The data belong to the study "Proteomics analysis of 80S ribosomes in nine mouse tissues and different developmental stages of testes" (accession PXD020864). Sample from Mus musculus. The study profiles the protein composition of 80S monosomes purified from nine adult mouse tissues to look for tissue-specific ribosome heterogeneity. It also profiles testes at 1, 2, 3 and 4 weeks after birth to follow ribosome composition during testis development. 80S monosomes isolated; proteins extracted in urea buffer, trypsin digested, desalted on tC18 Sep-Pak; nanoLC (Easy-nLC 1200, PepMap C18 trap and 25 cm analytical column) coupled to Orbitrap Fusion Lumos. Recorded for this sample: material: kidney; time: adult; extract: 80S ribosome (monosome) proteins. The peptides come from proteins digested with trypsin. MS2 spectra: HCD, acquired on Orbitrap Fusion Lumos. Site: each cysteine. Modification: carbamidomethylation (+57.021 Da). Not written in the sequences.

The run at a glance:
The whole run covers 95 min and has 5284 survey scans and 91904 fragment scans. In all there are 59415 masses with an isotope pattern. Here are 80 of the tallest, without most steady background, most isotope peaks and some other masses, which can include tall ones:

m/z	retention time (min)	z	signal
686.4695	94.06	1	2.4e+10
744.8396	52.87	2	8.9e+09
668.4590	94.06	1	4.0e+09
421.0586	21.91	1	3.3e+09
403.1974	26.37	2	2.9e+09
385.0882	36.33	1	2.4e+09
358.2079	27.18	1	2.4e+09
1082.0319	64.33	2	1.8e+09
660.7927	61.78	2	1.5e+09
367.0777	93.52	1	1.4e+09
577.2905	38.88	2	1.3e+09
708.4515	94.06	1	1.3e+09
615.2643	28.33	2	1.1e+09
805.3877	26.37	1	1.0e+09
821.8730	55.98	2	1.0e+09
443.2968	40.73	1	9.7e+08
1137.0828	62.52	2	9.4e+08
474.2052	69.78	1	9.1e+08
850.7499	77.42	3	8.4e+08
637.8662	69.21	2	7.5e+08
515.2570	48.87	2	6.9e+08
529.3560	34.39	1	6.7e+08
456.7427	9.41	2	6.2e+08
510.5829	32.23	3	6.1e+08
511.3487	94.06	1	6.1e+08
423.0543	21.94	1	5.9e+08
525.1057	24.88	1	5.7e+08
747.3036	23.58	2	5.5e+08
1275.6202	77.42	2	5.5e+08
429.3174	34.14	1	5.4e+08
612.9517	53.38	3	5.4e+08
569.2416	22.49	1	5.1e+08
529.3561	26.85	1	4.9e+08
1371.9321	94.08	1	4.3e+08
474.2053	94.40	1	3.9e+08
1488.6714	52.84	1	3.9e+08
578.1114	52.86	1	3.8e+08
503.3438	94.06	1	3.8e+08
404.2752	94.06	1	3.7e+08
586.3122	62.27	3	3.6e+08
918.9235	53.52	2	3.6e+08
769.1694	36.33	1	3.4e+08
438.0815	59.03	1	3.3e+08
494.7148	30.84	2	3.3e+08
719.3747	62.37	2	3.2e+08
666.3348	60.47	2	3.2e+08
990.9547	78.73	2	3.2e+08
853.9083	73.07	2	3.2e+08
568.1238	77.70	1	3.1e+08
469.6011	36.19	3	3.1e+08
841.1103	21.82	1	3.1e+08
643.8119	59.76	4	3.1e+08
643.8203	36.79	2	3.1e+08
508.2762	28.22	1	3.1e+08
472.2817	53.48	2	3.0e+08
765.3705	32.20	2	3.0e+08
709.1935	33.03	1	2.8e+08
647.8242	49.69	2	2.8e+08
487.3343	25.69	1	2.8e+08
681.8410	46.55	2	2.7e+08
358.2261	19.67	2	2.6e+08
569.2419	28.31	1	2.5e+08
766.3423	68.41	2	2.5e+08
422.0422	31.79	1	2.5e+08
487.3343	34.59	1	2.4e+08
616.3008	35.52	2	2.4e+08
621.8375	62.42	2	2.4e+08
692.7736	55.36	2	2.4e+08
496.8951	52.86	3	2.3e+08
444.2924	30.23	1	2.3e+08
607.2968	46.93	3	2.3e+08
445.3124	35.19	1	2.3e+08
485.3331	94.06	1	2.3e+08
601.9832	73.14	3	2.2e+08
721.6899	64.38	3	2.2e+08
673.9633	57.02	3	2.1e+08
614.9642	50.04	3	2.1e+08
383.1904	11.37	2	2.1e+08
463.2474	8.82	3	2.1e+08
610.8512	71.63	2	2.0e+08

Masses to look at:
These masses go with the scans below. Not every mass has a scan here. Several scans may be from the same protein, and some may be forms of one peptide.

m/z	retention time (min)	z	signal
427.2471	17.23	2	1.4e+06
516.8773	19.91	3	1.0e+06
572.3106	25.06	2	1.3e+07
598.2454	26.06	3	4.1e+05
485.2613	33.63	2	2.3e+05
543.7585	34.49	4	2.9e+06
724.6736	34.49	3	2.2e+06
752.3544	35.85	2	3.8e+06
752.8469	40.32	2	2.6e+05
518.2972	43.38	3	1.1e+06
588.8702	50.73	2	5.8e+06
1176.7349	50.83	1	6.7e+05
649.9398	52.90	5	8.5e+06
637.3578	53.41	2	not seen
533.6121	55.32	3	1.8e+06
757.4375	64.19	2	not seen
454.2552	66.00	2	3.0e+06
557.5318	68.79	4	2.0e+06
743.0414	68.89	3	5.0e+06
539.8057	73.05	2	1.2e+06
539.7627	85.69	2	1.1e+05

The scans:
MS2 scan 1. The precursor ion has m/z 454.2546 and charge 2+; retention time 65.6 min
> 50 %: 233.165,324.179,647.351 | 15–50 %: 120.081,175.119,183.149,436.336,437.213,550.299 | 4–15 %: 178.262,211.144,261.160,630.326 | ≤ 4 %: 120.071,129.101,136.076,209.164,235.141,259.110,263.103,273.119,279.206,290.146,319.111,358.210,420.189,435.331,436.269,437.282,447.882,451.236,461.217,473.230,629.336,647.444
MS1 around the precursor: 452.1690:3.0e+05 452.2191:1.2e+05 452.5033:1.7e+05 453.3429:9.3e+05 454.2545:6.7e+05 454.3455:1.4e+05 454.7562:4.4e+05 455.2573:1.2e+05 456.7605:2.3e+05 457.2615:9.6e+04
Peak assignments:
| m/z | ion |
|---|---|
| 175.119 | y1 +R |
| 290.146 | y2 +D |
| 437.213 | y3 +F |
| 550.299 | y4 +L |
| 647.351 | y5 +P |
| 324.179 | y5^2 |
| 261.160 | b2 +FL |
| 358.210 | b3 +P |
| 273.119 | y2-17 |
| 420.189 | y3-17 |
| 629.336 | y5-18 |
| 630.326 | y5-17 |
| 233.165 | a2 |
| 183.149 | int(LP-28) |
| 211.144 | int(LP) |
| 263.103 | int(FD) |
| 120.081 | imm(F) |
Leading candidate: FLPLFDR
Confidence: almost certain
Also possible: none
From: 10 kDa heat shock protein, mitochondrial (Hspe1, Q64433)

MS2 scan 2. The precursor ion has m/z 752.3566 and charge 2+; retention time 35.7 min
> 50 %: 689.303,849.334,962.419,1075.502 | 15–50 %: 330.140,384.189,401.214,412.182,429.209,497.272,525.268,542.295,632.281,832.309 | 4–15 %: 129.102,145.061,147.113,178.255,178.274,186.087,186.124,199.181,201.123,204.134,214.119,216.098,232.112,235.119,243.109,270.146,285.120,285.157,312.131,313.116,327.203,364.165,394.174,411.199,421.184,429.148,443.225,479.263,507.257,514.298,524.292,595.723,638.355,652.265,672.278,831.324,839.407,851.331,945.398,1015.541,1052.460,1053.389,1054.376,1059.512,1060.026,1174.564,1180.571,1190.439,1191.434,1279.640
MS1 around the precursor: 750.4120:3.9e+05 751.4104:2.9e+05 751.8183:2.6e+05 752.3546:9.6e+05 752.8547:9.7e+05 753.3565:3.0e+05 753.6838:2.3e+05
Peak assignments:
| m/z | ion |
|---|---|
| 147.113 | y1 +K |
| 204.134 | y2 +G |
| 364.165 | y3 +C |
| 421.184 | y4 +G |
| 632.281 | y6 +PN |
| 689.303 | y7 +G |
| 849.334 | y8 +C |
| 962.419 | y9 +I |
| 1075.502 | y10 +L |
| 1174.564 | y11 +V |
| 145.061 | b2 +SG |
| 216.098 | b3 +A |
| 330.140 | b4 +N |
| 429.209 | b5 +V |
| 542.295 | b6 +L |
| 129.102 | y1-18 |
| 186.124 | y2-18 |
| 672.278 | y7-17 |
| 832.309 | y8-17 |
| 945.398 | y9-17 |
| 312.131 | b4-18 |
| 313.116 | b4-17 |
| 411.199 | b5-18 |
| 412.182 | b5-17 |
| 525.268 | b6-17 |
| 638.355 | b7-17 |
| 401.214 | a5 |
| 514.298 | a6 |
| 186.087 | int(AN) |
| 214.119 | int(NV) |
| 243.109 | int(GAN) |
| 285.157 | int(ANV) |
| 327.203 | int(NVL) |
Leading candidate: SGANVLICGPNGCGK
Confidence: almost certain
Also possible: none
From: ATP-binding cassette sub-family D member 3 (Abcd3, P55096)

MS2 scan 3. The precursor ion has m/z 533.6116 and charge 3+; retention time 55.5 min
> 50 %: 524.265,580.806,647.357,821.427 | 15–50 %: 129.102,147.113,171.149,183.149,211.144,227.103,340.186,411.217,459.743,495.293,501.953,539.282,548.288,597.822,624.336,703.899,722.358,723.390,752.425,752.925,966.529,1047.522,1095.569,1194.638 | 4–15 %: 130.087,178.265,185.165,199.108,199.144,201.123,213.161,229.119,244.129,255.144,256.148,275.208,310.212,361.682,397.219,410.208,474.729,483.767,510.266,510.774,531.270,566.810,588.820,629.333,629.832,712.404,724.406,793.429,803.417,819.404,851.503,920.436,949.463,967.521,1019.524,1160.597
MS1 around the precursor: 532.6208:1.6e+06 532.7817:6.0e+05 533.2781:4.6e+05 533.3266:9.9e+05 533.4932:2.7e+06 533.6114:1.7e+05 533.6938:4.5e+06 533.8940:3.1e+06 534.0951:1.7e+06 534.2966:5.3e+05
Peak assignments:
| m/z | ion |
|---|---|
| 147.113 | y1 +K |
| 722.358 | y6 |
| 361.682 | y6^2 |
| 819.404 | y7 +P |
| 410.208 | y7^2 |
| 1019.524 | y9 +SL |
| 510.266 | y9^2 |
| 129.102 | y1-18 |
| 130.087 | y1-17 |
Leading candidate: ETHLPSLPSLPMM(ox)K at M+2
Confidence: less likely
Also possible: ETHLPSLPSLPM(ox)MK at M+2 [less likely]
The doubt is over which residue is modified.
From: Expressed sequence C85627 (Fbxw18, Q3TSA9), if the peptide is right

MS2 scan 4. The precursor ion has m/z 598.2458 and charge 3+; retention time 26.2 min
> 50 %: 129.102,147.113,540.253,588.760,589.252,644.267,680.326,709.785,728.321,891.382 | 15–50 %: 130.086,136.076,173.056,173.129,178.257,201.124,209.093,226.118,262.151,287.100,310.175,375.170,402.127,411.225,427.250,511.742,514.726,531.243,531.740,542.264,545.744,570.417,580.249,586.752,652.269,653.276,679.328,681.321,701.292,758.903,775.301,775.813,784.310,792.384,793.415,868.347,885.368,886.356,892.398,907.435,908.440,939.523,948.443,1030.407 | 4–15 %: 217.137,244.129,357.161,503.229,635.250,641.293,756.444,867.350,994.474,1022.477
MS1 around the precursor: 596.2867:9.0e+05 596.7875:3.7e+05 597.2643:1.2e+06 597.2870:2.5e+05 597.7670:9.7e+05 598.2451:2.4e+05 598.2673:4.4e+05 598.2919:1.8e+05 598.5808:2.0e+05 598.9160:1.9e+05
Peak assignments:
| m/z | ion |
|---|---|
| 262.151 | y2 +SR |
| 641.293 | y5 +YSE |
| 728.321 | y6 +S |
| 891.382 | y7 +Y |
| 514.726 | y8^2 +H |
| 586.752 | y10^2 +GS |
| 644.267 | y11^2 +N(deam) |
| 709.785 | y12^2 +M |
| 775.301 | y13^2 +M |
| 244.129 | b2 +DK |
| 375.170 | b3 +M |
| 226.118 | b2-18 |
| 357.161 | b3-18 |
| 136.076 | imm(Y) |
Leading candidate: DKMMN(deam)GSHYSYSESR
Confidence: almost certain
Also possible: none
From: Parkinson disease protein 7 homolog (Park7, Q99LX0)

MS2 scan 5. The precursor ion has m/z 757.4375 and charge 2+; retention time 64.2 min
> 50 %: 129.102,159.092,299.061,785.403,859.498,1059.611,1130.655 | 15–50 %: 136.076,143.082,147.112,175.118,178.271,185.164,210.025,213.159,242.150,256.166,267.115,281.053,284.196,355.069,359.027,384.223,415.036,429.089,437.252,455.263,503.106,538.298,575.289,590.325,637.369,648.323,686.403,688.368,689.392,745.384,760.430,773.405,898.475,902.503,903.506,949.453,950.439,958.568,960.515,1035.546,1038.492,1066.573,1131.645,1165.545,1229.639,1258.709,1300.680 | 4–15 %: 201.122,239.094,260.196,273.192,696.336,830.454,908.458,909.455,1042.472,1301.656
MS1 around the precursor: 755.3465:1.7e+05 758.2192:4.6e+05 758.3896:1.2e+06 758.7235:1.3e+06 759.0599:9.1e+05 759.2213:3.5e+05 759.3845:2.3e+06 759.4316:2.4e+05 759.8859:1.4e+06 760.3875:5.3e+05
Peak assignments:
| m/z | ion |
|---|---|
| 147.112 | y1 +K |
| 590.325 | y7 |
| 689.392 | y8 +V |
| 760.430 | y9 +A |
| 859.498 | y10 +V |
| 958.568 | y11 +V |
| 1059.611 | y12 +T |
| 1130.655 | y13 +A |
| 1258.709 | y14 +Q |
| 686.403 | y15^2 +L |
| 143.082 | b1 +(carb)-V |
| 256.166 | b2 +L |
| 384.223 | b3 +Q |
| 455.263 | b4 +A |
| 129.102 | y1-18 |
| 437.252 | b4-18 |
| 538.298 | b5-18 |
| 637.369 | b6-18 |
Leading candidate: (carb)-VLQATVVAVGSGGKGK
Confidence: more likely than not
Also possible: none
From: 10 kDa heat shock protein, mitochondrial (Hspe1, Q64433), if the peptide is right

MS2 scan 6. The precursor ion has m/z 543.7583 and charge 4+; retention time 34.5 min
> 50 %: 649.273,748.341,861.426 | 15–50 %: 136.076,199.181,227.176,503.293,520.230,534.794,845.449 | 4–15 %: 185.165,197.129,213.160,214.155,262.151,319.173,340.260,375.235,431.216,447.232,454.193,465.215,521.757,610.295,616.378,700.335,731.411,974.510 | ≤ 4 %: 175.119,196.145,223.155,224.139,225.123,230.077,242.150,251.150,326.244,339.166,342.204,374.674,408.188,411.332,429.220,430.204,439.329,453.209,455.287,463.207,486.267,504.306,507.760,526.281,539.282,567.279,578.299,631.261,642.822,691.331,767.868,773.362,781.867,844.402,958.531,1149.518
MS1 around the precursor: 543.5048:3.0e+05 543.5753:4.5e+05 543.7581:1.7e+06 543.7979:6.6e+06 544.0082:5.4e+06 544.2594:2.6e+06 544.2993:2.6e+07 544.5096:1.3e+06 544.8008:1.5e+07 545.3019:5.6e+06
Peak assignments:
| m/z | ion |
|---|---|
| 175.119 | y1 +R |
| 319.173 | y3 +SG |
| 447.232 | y4 +Q |
| 610.295 | y5 +Y |
| 773.362 | y6 +Y |
| 251.150 | b2 +HL |
| 465.215 | b8^2 |
| 521.757 | b9^2 +L |
| 578.299 | b10^2 +L |
| 642.822 | b11^2 +E |
| 700.335 | b12^2 +D |
| 781.867 | b13^2 +Y |
| 429.220 | y4-18 |
| 430.204 | y4-17 |
| 691.331 | b12-18^2 |
| 223.155 | a2 |
| 136.076 | imm(Y) |
Leading candidate: HLHSTHSELLEDYYQSGR
Confidence: highly likely
Also possible: none
From: ATP-binding cassette sub-family D member 3 (Abcd3, P55096)
Likely also present: LIIVEGCQR, charge 2, m/z 544.30; its peaks: b2 227.176, b3 340.260, b4 439.329, y3 463.207, y4 520.230, y5 649.273, y6 748.341, y7 861.426, y8 974.510

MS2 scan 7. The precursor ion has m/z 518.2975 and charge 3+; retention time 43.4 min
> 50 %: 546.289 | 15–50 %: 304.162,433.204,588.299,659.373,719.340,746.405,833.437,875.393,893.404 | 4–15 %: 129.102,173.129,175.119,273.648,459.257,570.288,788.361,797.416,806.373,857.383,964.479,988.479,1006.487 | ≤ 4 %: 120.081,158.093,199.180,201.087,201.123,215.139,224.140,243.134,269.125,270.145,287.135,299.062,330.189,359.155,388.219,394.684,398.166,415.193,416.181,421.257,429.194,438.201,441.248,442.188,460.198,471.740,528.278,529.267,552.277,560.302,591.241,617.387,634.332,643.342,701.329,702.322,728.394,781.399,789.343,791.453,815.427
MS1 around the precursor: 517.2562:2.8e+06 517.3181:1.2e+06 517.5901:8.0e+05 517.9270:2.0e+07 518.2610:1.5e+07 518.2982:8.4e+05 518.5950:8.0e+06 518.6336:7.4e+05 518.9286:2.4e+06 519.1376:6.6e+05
Peak assignments: nothing assigned
Leading candidate: unidentified

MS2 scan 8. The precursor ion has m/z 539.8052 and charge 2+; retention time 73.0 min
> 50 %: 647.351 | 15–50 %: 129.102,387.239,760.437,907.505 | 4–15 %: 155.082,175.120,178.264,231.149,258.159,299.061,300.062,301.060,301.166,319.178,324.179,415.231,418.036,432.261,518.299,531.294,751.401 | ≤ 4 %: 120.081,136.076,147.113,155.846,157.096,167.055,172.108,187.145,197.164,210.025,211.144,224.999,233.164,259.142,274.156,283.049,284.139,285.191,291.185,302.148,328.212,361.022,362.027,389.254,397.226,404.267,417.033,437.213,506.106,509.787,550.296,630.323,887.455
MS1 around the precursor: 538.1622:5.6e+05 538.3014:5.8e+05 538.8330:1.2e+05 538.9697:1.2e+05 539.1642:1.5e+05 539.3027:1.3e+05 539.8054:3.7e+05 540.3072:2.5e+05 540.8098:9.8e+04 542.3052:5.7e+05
Against scan 1, the neutral mass is about 171.10 Da heavier. The peaks in common include that scan's y1, y3, y4, y5 and y5^2. Moved by the same mass: scan 1's b2 to 432.261 (b3 here).
Peak assignments:
| m/z | ion |
|---|---|
| 175.120 | y1 +R |
| 437.213 | y3 +FD |
| 550.296 | y4 +L |
| 647.351 | y5 +P |
| 324.179 | y5^2 |
| 760.437 | y6 +L |
| 907.505 | y7 +F |
| 172.108 | b1 +(carb)-K |
| 319.178 | b2 +F |
| 432.261 | b3 +L |
| 630.323 | y5-17 |
| 301.166 | b2-18 |
| 302.148 | b2-17 |
| 415.231 | b3-17 |
| 291.185 | a2 |
| 404.267 | a3 |
| 531.294 | parent-17^2 |
| 211.144 | int(LP) |
| 120.081 | imm(F) |
Leading candidate: (carb)-KFLPLFDR
Confidence: highly likely
Also possible: K(carb)FLPLFDR [less likely]
The doubt is over which residue is modified.
From: 10 kDa heat shock protein, mitochondrial (Hspe1, Q64433)

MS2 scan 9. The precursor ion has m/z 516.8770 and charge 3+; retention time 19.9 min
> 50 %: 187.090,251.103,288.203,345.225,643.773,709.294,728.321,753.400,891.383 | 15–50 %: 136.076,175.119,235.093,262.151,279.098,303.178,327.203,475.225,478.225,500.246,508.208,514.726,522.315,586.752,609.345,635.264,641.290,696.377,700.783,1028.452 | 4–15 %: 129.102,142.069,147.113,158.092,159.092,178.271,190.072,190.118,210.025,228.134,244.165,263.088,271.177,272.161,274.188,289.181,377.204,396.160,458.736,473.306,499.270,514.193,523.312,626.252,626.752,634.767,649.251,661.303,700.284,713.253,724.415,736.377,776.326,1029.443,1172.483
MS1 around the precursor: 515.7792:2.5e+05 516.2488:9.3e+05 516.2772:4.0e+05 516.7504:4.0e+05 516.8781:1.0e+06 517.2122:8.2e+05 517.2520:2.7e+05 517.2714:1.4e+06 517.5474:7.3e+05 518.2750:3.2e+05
Compared with scan 4, this peptide measures about 244.11 Da lighter. Recurring here: that scan's y2, y5, y6, y7, y8^2 and y10^2.
Peak assignments:
| m/z | ion |
|---|---|
| 175.119 | y1 +R |
| 262.151 | y2 +S |
| 478.225 | y4 +SE |
| 641.290 | y5 +Y |
| 728.321 | y6 +S |
| 891.383 | y7 +Y |
| 1028.452 | y8 +H |
| 514.726 | y8^2 |
| 586.752 | y10^2 +GS |
| 643.773 | y11^2 +N |
| 709.294 | y12^2 +M |
| 263.088 | b2 +MM |
| 158.092 | y1-17 |
| 634.767 | y11-18^2 |
| 635.264 | y11-17^2 |
| 700.284 | y12-18^2 |
| 700.783 | y12-17^2 |
| 235.093 | a2 |
| 251.103 | int(YS) |
| 396.160 | int(NGSH) |
| 136.076 | imm(Y) |
Leading candidate: MMNGSHYSYSESR
Confidence: almost certain
Also possible: none
From: Parkinson disease protein 7 homolog (Park7, Q99LX0)
Likely also present: DYGSSPLHR, charge 2, m/z 516.25; its peaks: b2 279.098, y4 522.315, y5 609.345, y6 696.377, y7 753.400

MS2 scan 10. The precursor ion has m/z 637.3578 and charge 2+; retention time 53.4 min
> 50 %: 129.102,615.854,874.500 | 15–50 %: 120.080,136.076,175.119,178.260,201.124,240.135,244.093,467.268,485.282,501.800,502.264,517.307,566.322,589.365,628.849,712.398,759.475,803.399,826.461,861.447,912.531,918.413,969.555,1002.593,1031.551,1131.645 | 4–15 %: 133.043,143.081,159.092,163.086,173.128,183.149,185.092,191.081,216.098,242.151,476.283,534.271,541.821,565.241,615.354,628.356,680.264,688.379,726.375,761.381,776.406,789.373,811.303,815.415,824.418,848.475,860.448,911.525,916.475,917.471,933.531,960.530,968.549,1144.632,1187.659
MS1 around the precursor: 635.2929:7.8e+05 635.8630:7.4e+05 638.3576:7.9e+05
Peak assignments:
| m/z | ion |
|---|---|
| 175.119 | y1 +R |
| 476.283 | y4 +LTS |
| 589.365 | y5 +I |
| 759.475 | y7 +GL |
| 874.500 | y8 +D |
| 1002.593 | y9 +K |
| 501.800 | y9^2 |
| 1131.645 | y10 +E |
| 566.322 | y10^2 |
| 143.081 | b1 +(carb)-V |
| 911.525 | b8 |
| 628.356 | parent-18^2 |
| 628.849 | parent-17^2 |
Leading candidate: (carb)-VEKDGLILTSR
Confidence: highly likely
Also possible: none
From: Parkinson disease protein 7 homolog (Park7, Q99LX0)

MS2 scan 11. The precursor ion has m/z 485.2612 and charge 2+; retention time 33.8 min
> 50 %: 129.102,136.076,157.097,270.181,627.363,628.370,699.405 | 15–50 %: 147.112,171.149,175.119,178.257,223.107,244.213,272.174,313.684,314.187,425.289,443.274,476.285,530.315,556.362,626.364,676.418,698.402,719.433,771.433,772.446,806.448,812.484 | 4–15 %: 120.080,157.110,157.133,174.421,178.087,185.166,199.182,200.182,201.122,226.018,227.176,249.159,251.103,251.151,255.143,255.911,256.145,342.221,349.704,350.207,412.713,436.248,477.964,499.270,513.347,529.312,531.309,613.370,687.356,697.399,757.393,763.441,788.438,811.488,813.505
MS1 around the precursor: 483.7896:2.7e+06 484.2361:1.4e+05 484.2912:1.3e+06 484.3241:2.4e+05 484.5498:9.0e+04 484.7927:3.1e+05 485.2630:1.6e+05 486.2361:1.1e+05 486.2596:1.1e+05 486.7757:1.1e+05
Peak assignments:
| m/z | ion |
|---|---|
| 175.119 | y1 +R |
| 272.174 | y2 +P |
| 443.274 | y3 +K(carb) |
| 556.362 | y4 +L |
| 719.433 | y5 +Y |
| 806.448 | y6 +S |
| 251.103 | b2 +YS |
| 157.110 | y1-18 |
| 255.143 | y2-17 |
| 788.438 | y6-18 |
| 223.107 | a2 |
| 136.076 | imm(Y) |
Leading candidate: YSYLK(carb)PR
Confidence: highly likely
Also possible: none
From: ATP synthase F(0) complex subunit e, mitochondrial (Atp5me, Q06185)

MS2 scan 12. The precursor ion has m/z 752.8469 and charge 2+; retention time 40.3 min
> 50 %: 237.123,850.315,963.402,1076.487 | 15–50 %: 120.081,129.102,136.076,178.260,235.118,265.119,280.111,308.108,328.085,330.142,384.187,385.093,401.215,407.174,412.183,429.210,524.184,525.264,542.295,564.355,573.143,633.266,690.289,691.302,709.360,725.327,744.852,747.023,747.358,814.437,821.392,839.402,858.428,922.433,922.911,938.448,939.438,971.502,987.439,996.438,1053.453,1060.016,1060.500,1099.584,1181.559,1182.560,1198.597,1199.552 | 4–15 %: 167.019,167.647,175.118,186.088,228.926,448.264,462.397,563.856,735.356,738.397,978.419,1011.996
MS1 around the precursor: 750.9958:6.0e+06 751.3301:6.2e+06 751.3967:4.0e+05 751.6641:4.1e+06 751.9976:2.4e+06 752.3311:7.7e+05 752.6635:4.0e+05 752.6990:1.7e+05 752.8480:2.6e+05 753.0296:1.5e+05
Relative to scan 2, the neutral mass is about 0.98 Da heavier. Shared peaks include that scan's b4, b5 and b6. Moved by the same mass: that scan's y6 to 633.266, y7 to 690.289, y8 to 850.315, y9 to 963.402, y10 to 1076.487.
Peak assignments:
| m/z | ion |
|---|---|
| 633.266 | y6 |
| 690.289 | y7 +G |
| 850.315 | y8 +C |
| 963.402 | y9 +I |
| 1076.487 | y10 +L |
| 330.142 | b4 |
| 429.210 | b5 +V |
| 542.295 | b6 +L |
| 129.102 | y1-18 |
| 412.183 | b5-17 |
| 525.264 | b6-17 |
| 401.215 | a5 |
Leading candidate: SGANVLICGPN(deam)GCGK
Confidence: more likely than not
Also possible: none
From: ATP-binding cassette sub-family D member 3 (Abcd3, P55096), if the peptide is right

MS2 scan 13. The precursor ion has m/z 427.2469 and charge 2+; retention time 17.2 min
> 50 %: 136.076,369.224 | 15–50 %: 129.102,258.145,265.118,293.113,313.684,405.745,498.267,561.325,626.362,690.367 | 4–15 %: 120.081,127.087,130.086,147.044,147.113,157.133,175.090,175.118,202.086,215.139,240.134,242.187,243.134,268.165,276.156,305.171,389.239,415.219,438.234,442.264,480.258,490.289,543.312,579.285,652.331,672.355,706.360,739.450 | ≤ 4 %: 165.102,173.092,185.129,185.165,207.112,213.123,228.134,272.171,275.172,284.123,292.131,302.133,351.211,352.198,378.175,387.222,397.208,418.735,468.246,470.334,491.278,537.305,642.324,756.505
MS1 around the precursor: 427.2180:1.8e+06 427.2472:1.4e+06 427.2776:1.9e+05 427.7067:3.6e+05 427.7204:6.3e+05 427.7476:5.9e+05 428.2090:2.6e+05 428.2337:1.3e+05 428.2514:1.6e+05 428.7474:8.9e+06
Peak assignments:
| m/z | ion |
|---|---|
| 175.118 | y1 +R |
| 272.171 | y2 +P |
| 369.224 | y3 +P |
| 498.267 | y4 +E |
| 626.362 | y5 +K |
| 313.684 | y5^2 |
| 739.450 | y6 +L |
| 228.134 | b2 +NL |
| 351.211 | y3-18 |
| 352.198 | y3-17 |
| 480.258 | y4-18 |
| 305.171 | y5-17^2 |
| 468.246 | b4-17 |
| 418.735 | parent-17^2 |
Leading candidate: NLKEPPR
Confidence: almost certain
Also possible: none
From: Follistatin-related protein 4 (Fstl4, Q5STE3)

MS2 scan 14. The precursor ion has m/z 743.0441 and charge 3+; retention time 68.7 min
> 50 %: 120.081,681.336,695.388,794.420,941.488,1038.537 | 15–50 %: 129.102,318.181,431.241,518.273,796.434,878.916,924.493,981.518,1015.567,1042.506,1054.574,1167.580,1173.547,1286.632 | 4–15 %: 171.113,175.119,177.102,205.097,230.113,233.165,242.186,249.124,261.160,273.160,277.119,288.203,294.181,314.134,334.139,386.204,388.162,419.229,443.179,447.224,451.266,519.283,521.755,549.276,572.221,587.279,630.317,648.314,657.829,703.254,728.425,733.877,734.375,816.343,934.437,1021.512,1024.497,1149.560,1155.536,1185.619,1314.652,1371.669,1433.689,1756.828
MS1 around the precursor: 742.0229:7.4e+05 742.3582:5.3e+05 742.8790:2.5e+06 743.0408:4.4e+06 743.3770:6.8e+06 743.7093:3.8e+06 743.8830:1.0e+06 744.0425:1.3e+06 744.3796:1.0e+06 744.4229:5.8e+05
Peak assignments:
| m/z | ion |
|---|---|
| 294.181 | y2 +FK |
| 431.241 | y3 +H |
| 518.273 | y4 +S |
| 681.336 | y5 +Y |
| 794.420 | y6 +I |
| 941.488 | y7 +F |
| 1054.574 | y8 +L |
| 1185.619 | y9 +M |
| 1314.652 | y10 +E |
| 657.829 | y10^2 |
| 1756.828 | y14 |
| 878.916 | y14^2 |
| 242.186 | b2 +LK |
| 1042.506 | b9 |
| 521.755 | b9^2 |
| 1173.547 | b10 +M |
| 587.279 | b10^2 |
| 1286.632 | b11 +L |
| 1433.689 | b12 +F |
| 129.102 | y1-18 |
| 934.437 | y15-17^2 |
| 1024.497 | b9-18 |
| 1155.536 | b10-18 |
| 230.113 | int(TQ) |
| 233.165 | int(LF-28) |
| 261.160 | int(LF) |
| 314.134 | int(PTD) |
| 388.162 | int(YSH) |
| 443.179 | int(PTDE) |
| 572.221 | int(PTDEE) |
| 120.081 | imm(F) |
Leading candidate: LKTQPTDEEMLFIYSHFK
Confidence: almost certain
Also possible: none
From: Acyl-CoA-binding protein (Dbi, P31786)
Likely also present: LGFEGGQTPFYIR, charge 2, m/z 742.88; its peaks: b2 171.113, y1 175.119, y2 288.203, b3 318.181, b4 447.224, y3 451.266, y5 695.388, y6 796.434, y7 924.493, y8 981.518, y9 1038.537, y10 1167.580, y12 1371.669

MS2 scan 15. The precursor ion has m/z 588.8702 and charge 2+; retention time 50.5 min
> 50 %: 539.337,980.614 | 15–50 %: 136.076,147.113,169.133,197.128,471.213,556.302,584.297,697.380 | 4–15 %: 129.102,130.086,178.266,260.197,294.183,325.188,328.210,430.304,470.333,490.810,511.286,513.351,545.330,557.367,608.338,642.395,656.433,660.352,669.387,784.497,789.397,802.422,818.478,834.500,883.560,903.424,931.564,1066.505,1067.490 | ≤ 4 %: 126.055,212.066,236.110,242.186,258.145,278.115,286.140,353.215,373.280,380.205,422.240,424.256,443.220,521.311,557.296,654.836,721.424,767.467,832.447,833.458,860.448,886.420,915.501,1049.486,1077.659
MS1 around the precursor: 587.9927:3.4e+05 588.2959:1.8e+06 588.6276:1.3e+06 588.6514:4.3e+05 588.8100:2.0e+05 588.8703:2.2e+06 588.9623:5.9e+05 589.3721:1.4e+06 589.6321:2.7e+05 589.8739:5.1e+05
Peak assignments:
| m/z | ion |
|---|---|
| 147.113 | y1 +K |
| 260.197 | y2 +I |
| 373.280 | y3 +L |
| 470.333 | y4 +P |
| 557.367 | y5 +S |
| 656.433 | y6 +V |
| 784.497 | y7 +Q |
| 883.560 | y8 +V |
| 980.614 | y9 +P |
| 490.810 | y9^2 |
| 1077.659 | y10 +P |
| 539.337 | y10^2 |
| 197.128 | b2 +VP |
| 294.183 | b3 +P |
| 521.311 | b5 +VQ |
| 129.102 | y1-18 |
| 130.086 | y1-17 |
| 242.186 | y2-18 |
| 767.467 | y7-17 |
| 169.133 | a2 |
| 325.188 | int(PVQ) |
| 422.240 | int(PPVQ) |
| 424.256 | int(PVQV) |
| 511.286 | int(PVQVS) |
| 608.338 | int(PPVQVS) |
Leading candidate: VPPVQVSPLIK
Confidence: almost certain
Also possible: none
From: ATP synthase F(0) complex subunit e, mitochondrial (Atp5me, Q06185)
Likely also present: VDKITEYLCEPLRK, charge 3, m/z 588.65; its peaks: y4 513.351, y5 642.395, y6 802.422, y7 915.501

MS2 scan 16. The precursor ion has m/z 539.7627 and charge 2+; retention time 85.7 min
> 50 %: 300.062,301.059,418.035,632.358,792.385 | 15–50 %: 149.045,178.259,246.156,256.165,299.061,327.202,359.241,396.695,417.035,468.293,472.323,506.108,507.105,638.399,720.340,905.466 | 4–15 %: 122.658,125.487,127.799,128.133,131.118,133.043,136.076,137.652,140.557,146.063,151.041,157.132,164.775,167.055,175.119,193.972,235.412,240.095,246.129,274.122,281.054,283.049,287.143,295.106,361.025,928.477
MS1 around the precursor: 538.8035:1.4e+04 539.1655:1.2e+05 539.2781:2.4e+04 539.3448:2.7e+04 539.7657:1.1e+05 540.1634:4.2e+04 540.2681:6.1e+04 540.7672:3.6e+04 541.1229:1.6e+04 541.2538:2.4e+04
Peak assignments:
| m/z | ion |
|---|---|
| 175.119 | y1 +R |
| 246.156 | y2 +A |
| 359.241 | y3 +L |
| 472.323 | y4 +L |
| 632.358 | y5 +C |
| 792.385 | y6 +C |
| 396.695 | y6^2 |
| 905.466 | y7 +L |
| 287.143 | b2 +(ac)-ML |
| 146.063 | a1 |
| 133.043 | imm(C(cam)) |
Leading candidate: (ac)-MLCCLLAR
Confidence: almost certain
Also possible: none
From: Isoform 2 of Dysferlin (Dysf, Q9ESD7-2)

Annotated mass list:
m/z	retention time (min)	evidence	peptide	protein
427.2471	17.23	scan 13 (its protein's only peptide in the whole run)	NLKEPPR	Fstl4 (rests on one peptide)
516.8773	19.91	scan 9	MMNGSHYSYSESR	Park7
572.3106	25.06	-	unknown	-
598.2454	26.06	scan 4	DKMMN(deam)GSHYSYSESR	Park7
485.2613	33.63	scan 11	YSYLK(carb)PR	Atp5me
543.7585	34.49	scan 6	HLHSTHSELLEDYYQSGR	Abcd3
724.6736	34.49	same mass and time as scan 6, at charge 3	HLHSTHSELLEDYYQSGR	Abcd3
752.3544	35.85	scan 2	SGANVLICGPNGCGK	Abcd3
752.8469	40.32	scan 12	SGANVLICGPN(deam)GCGK (uncertain)	Abcd3, if the peptide is right
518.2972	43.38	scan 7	unknown	-
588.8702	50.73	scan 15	VPPVQVSPLIK	Atp5me
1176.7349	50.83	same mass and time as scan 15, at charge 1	VPPVQVSPLIK	Atp5me
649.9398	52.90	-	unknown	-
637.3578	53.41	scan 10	(carb)-VEKDGLILTSR	Park7
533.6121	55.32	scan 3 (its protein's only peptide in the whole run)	ETHLPSLPSLPMM(ox)K at M+2 (only a guess)	Fbxw18, if the peptide is right (rests on one peptide)
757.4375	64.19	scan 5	(carb)-VLQATVVAVGSGGKGK (uncertain)	Hspe1, if the peptide is right
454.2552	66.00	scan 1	FLPLFDR	Hspe1
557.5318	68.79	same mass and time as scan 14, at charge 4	LKTQPTDEEMLFIYSHFK	Dbi
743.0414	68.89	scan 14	LKTQPTDEEMLFIYSHFK	Dbi
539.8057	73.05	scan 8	(carb)-KFLPLFDR (site uncertain)	Hspe1
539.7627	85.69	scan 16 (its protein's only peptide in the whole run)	(ac)-MLCCLLAR	Dysf (rests on one peptide)

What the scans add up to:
- Scans 1 and 8: 2 peptides of 10 kDa heat shock protein, mitochondrial (Hspe1, Q64433). These scans cover residues 8-15 of its 102 residues. Scan 5 may belong here too.
- Scans 2 and 6: 2 peptides of ATP-binding cassette sub-family D member 3 (Abcd3, P55096). These scans cover residues 345-362 and 465-479 of its 659 residues. Scan 12 may belong here too.
- Scans 4, 9 and 10: 3 peptides of Parkinson disease protein 7 homolog (Park7, Q99LX0). These scans cover residues 131-156 of its 189 residues.
- Scans 11 and 15: 2 peptides of ATP synthase F(0) complex subunit e, mitochondrial (Atp5me, Q06185). These scans cover residues 2-12 and 30-36 of its 71 residues.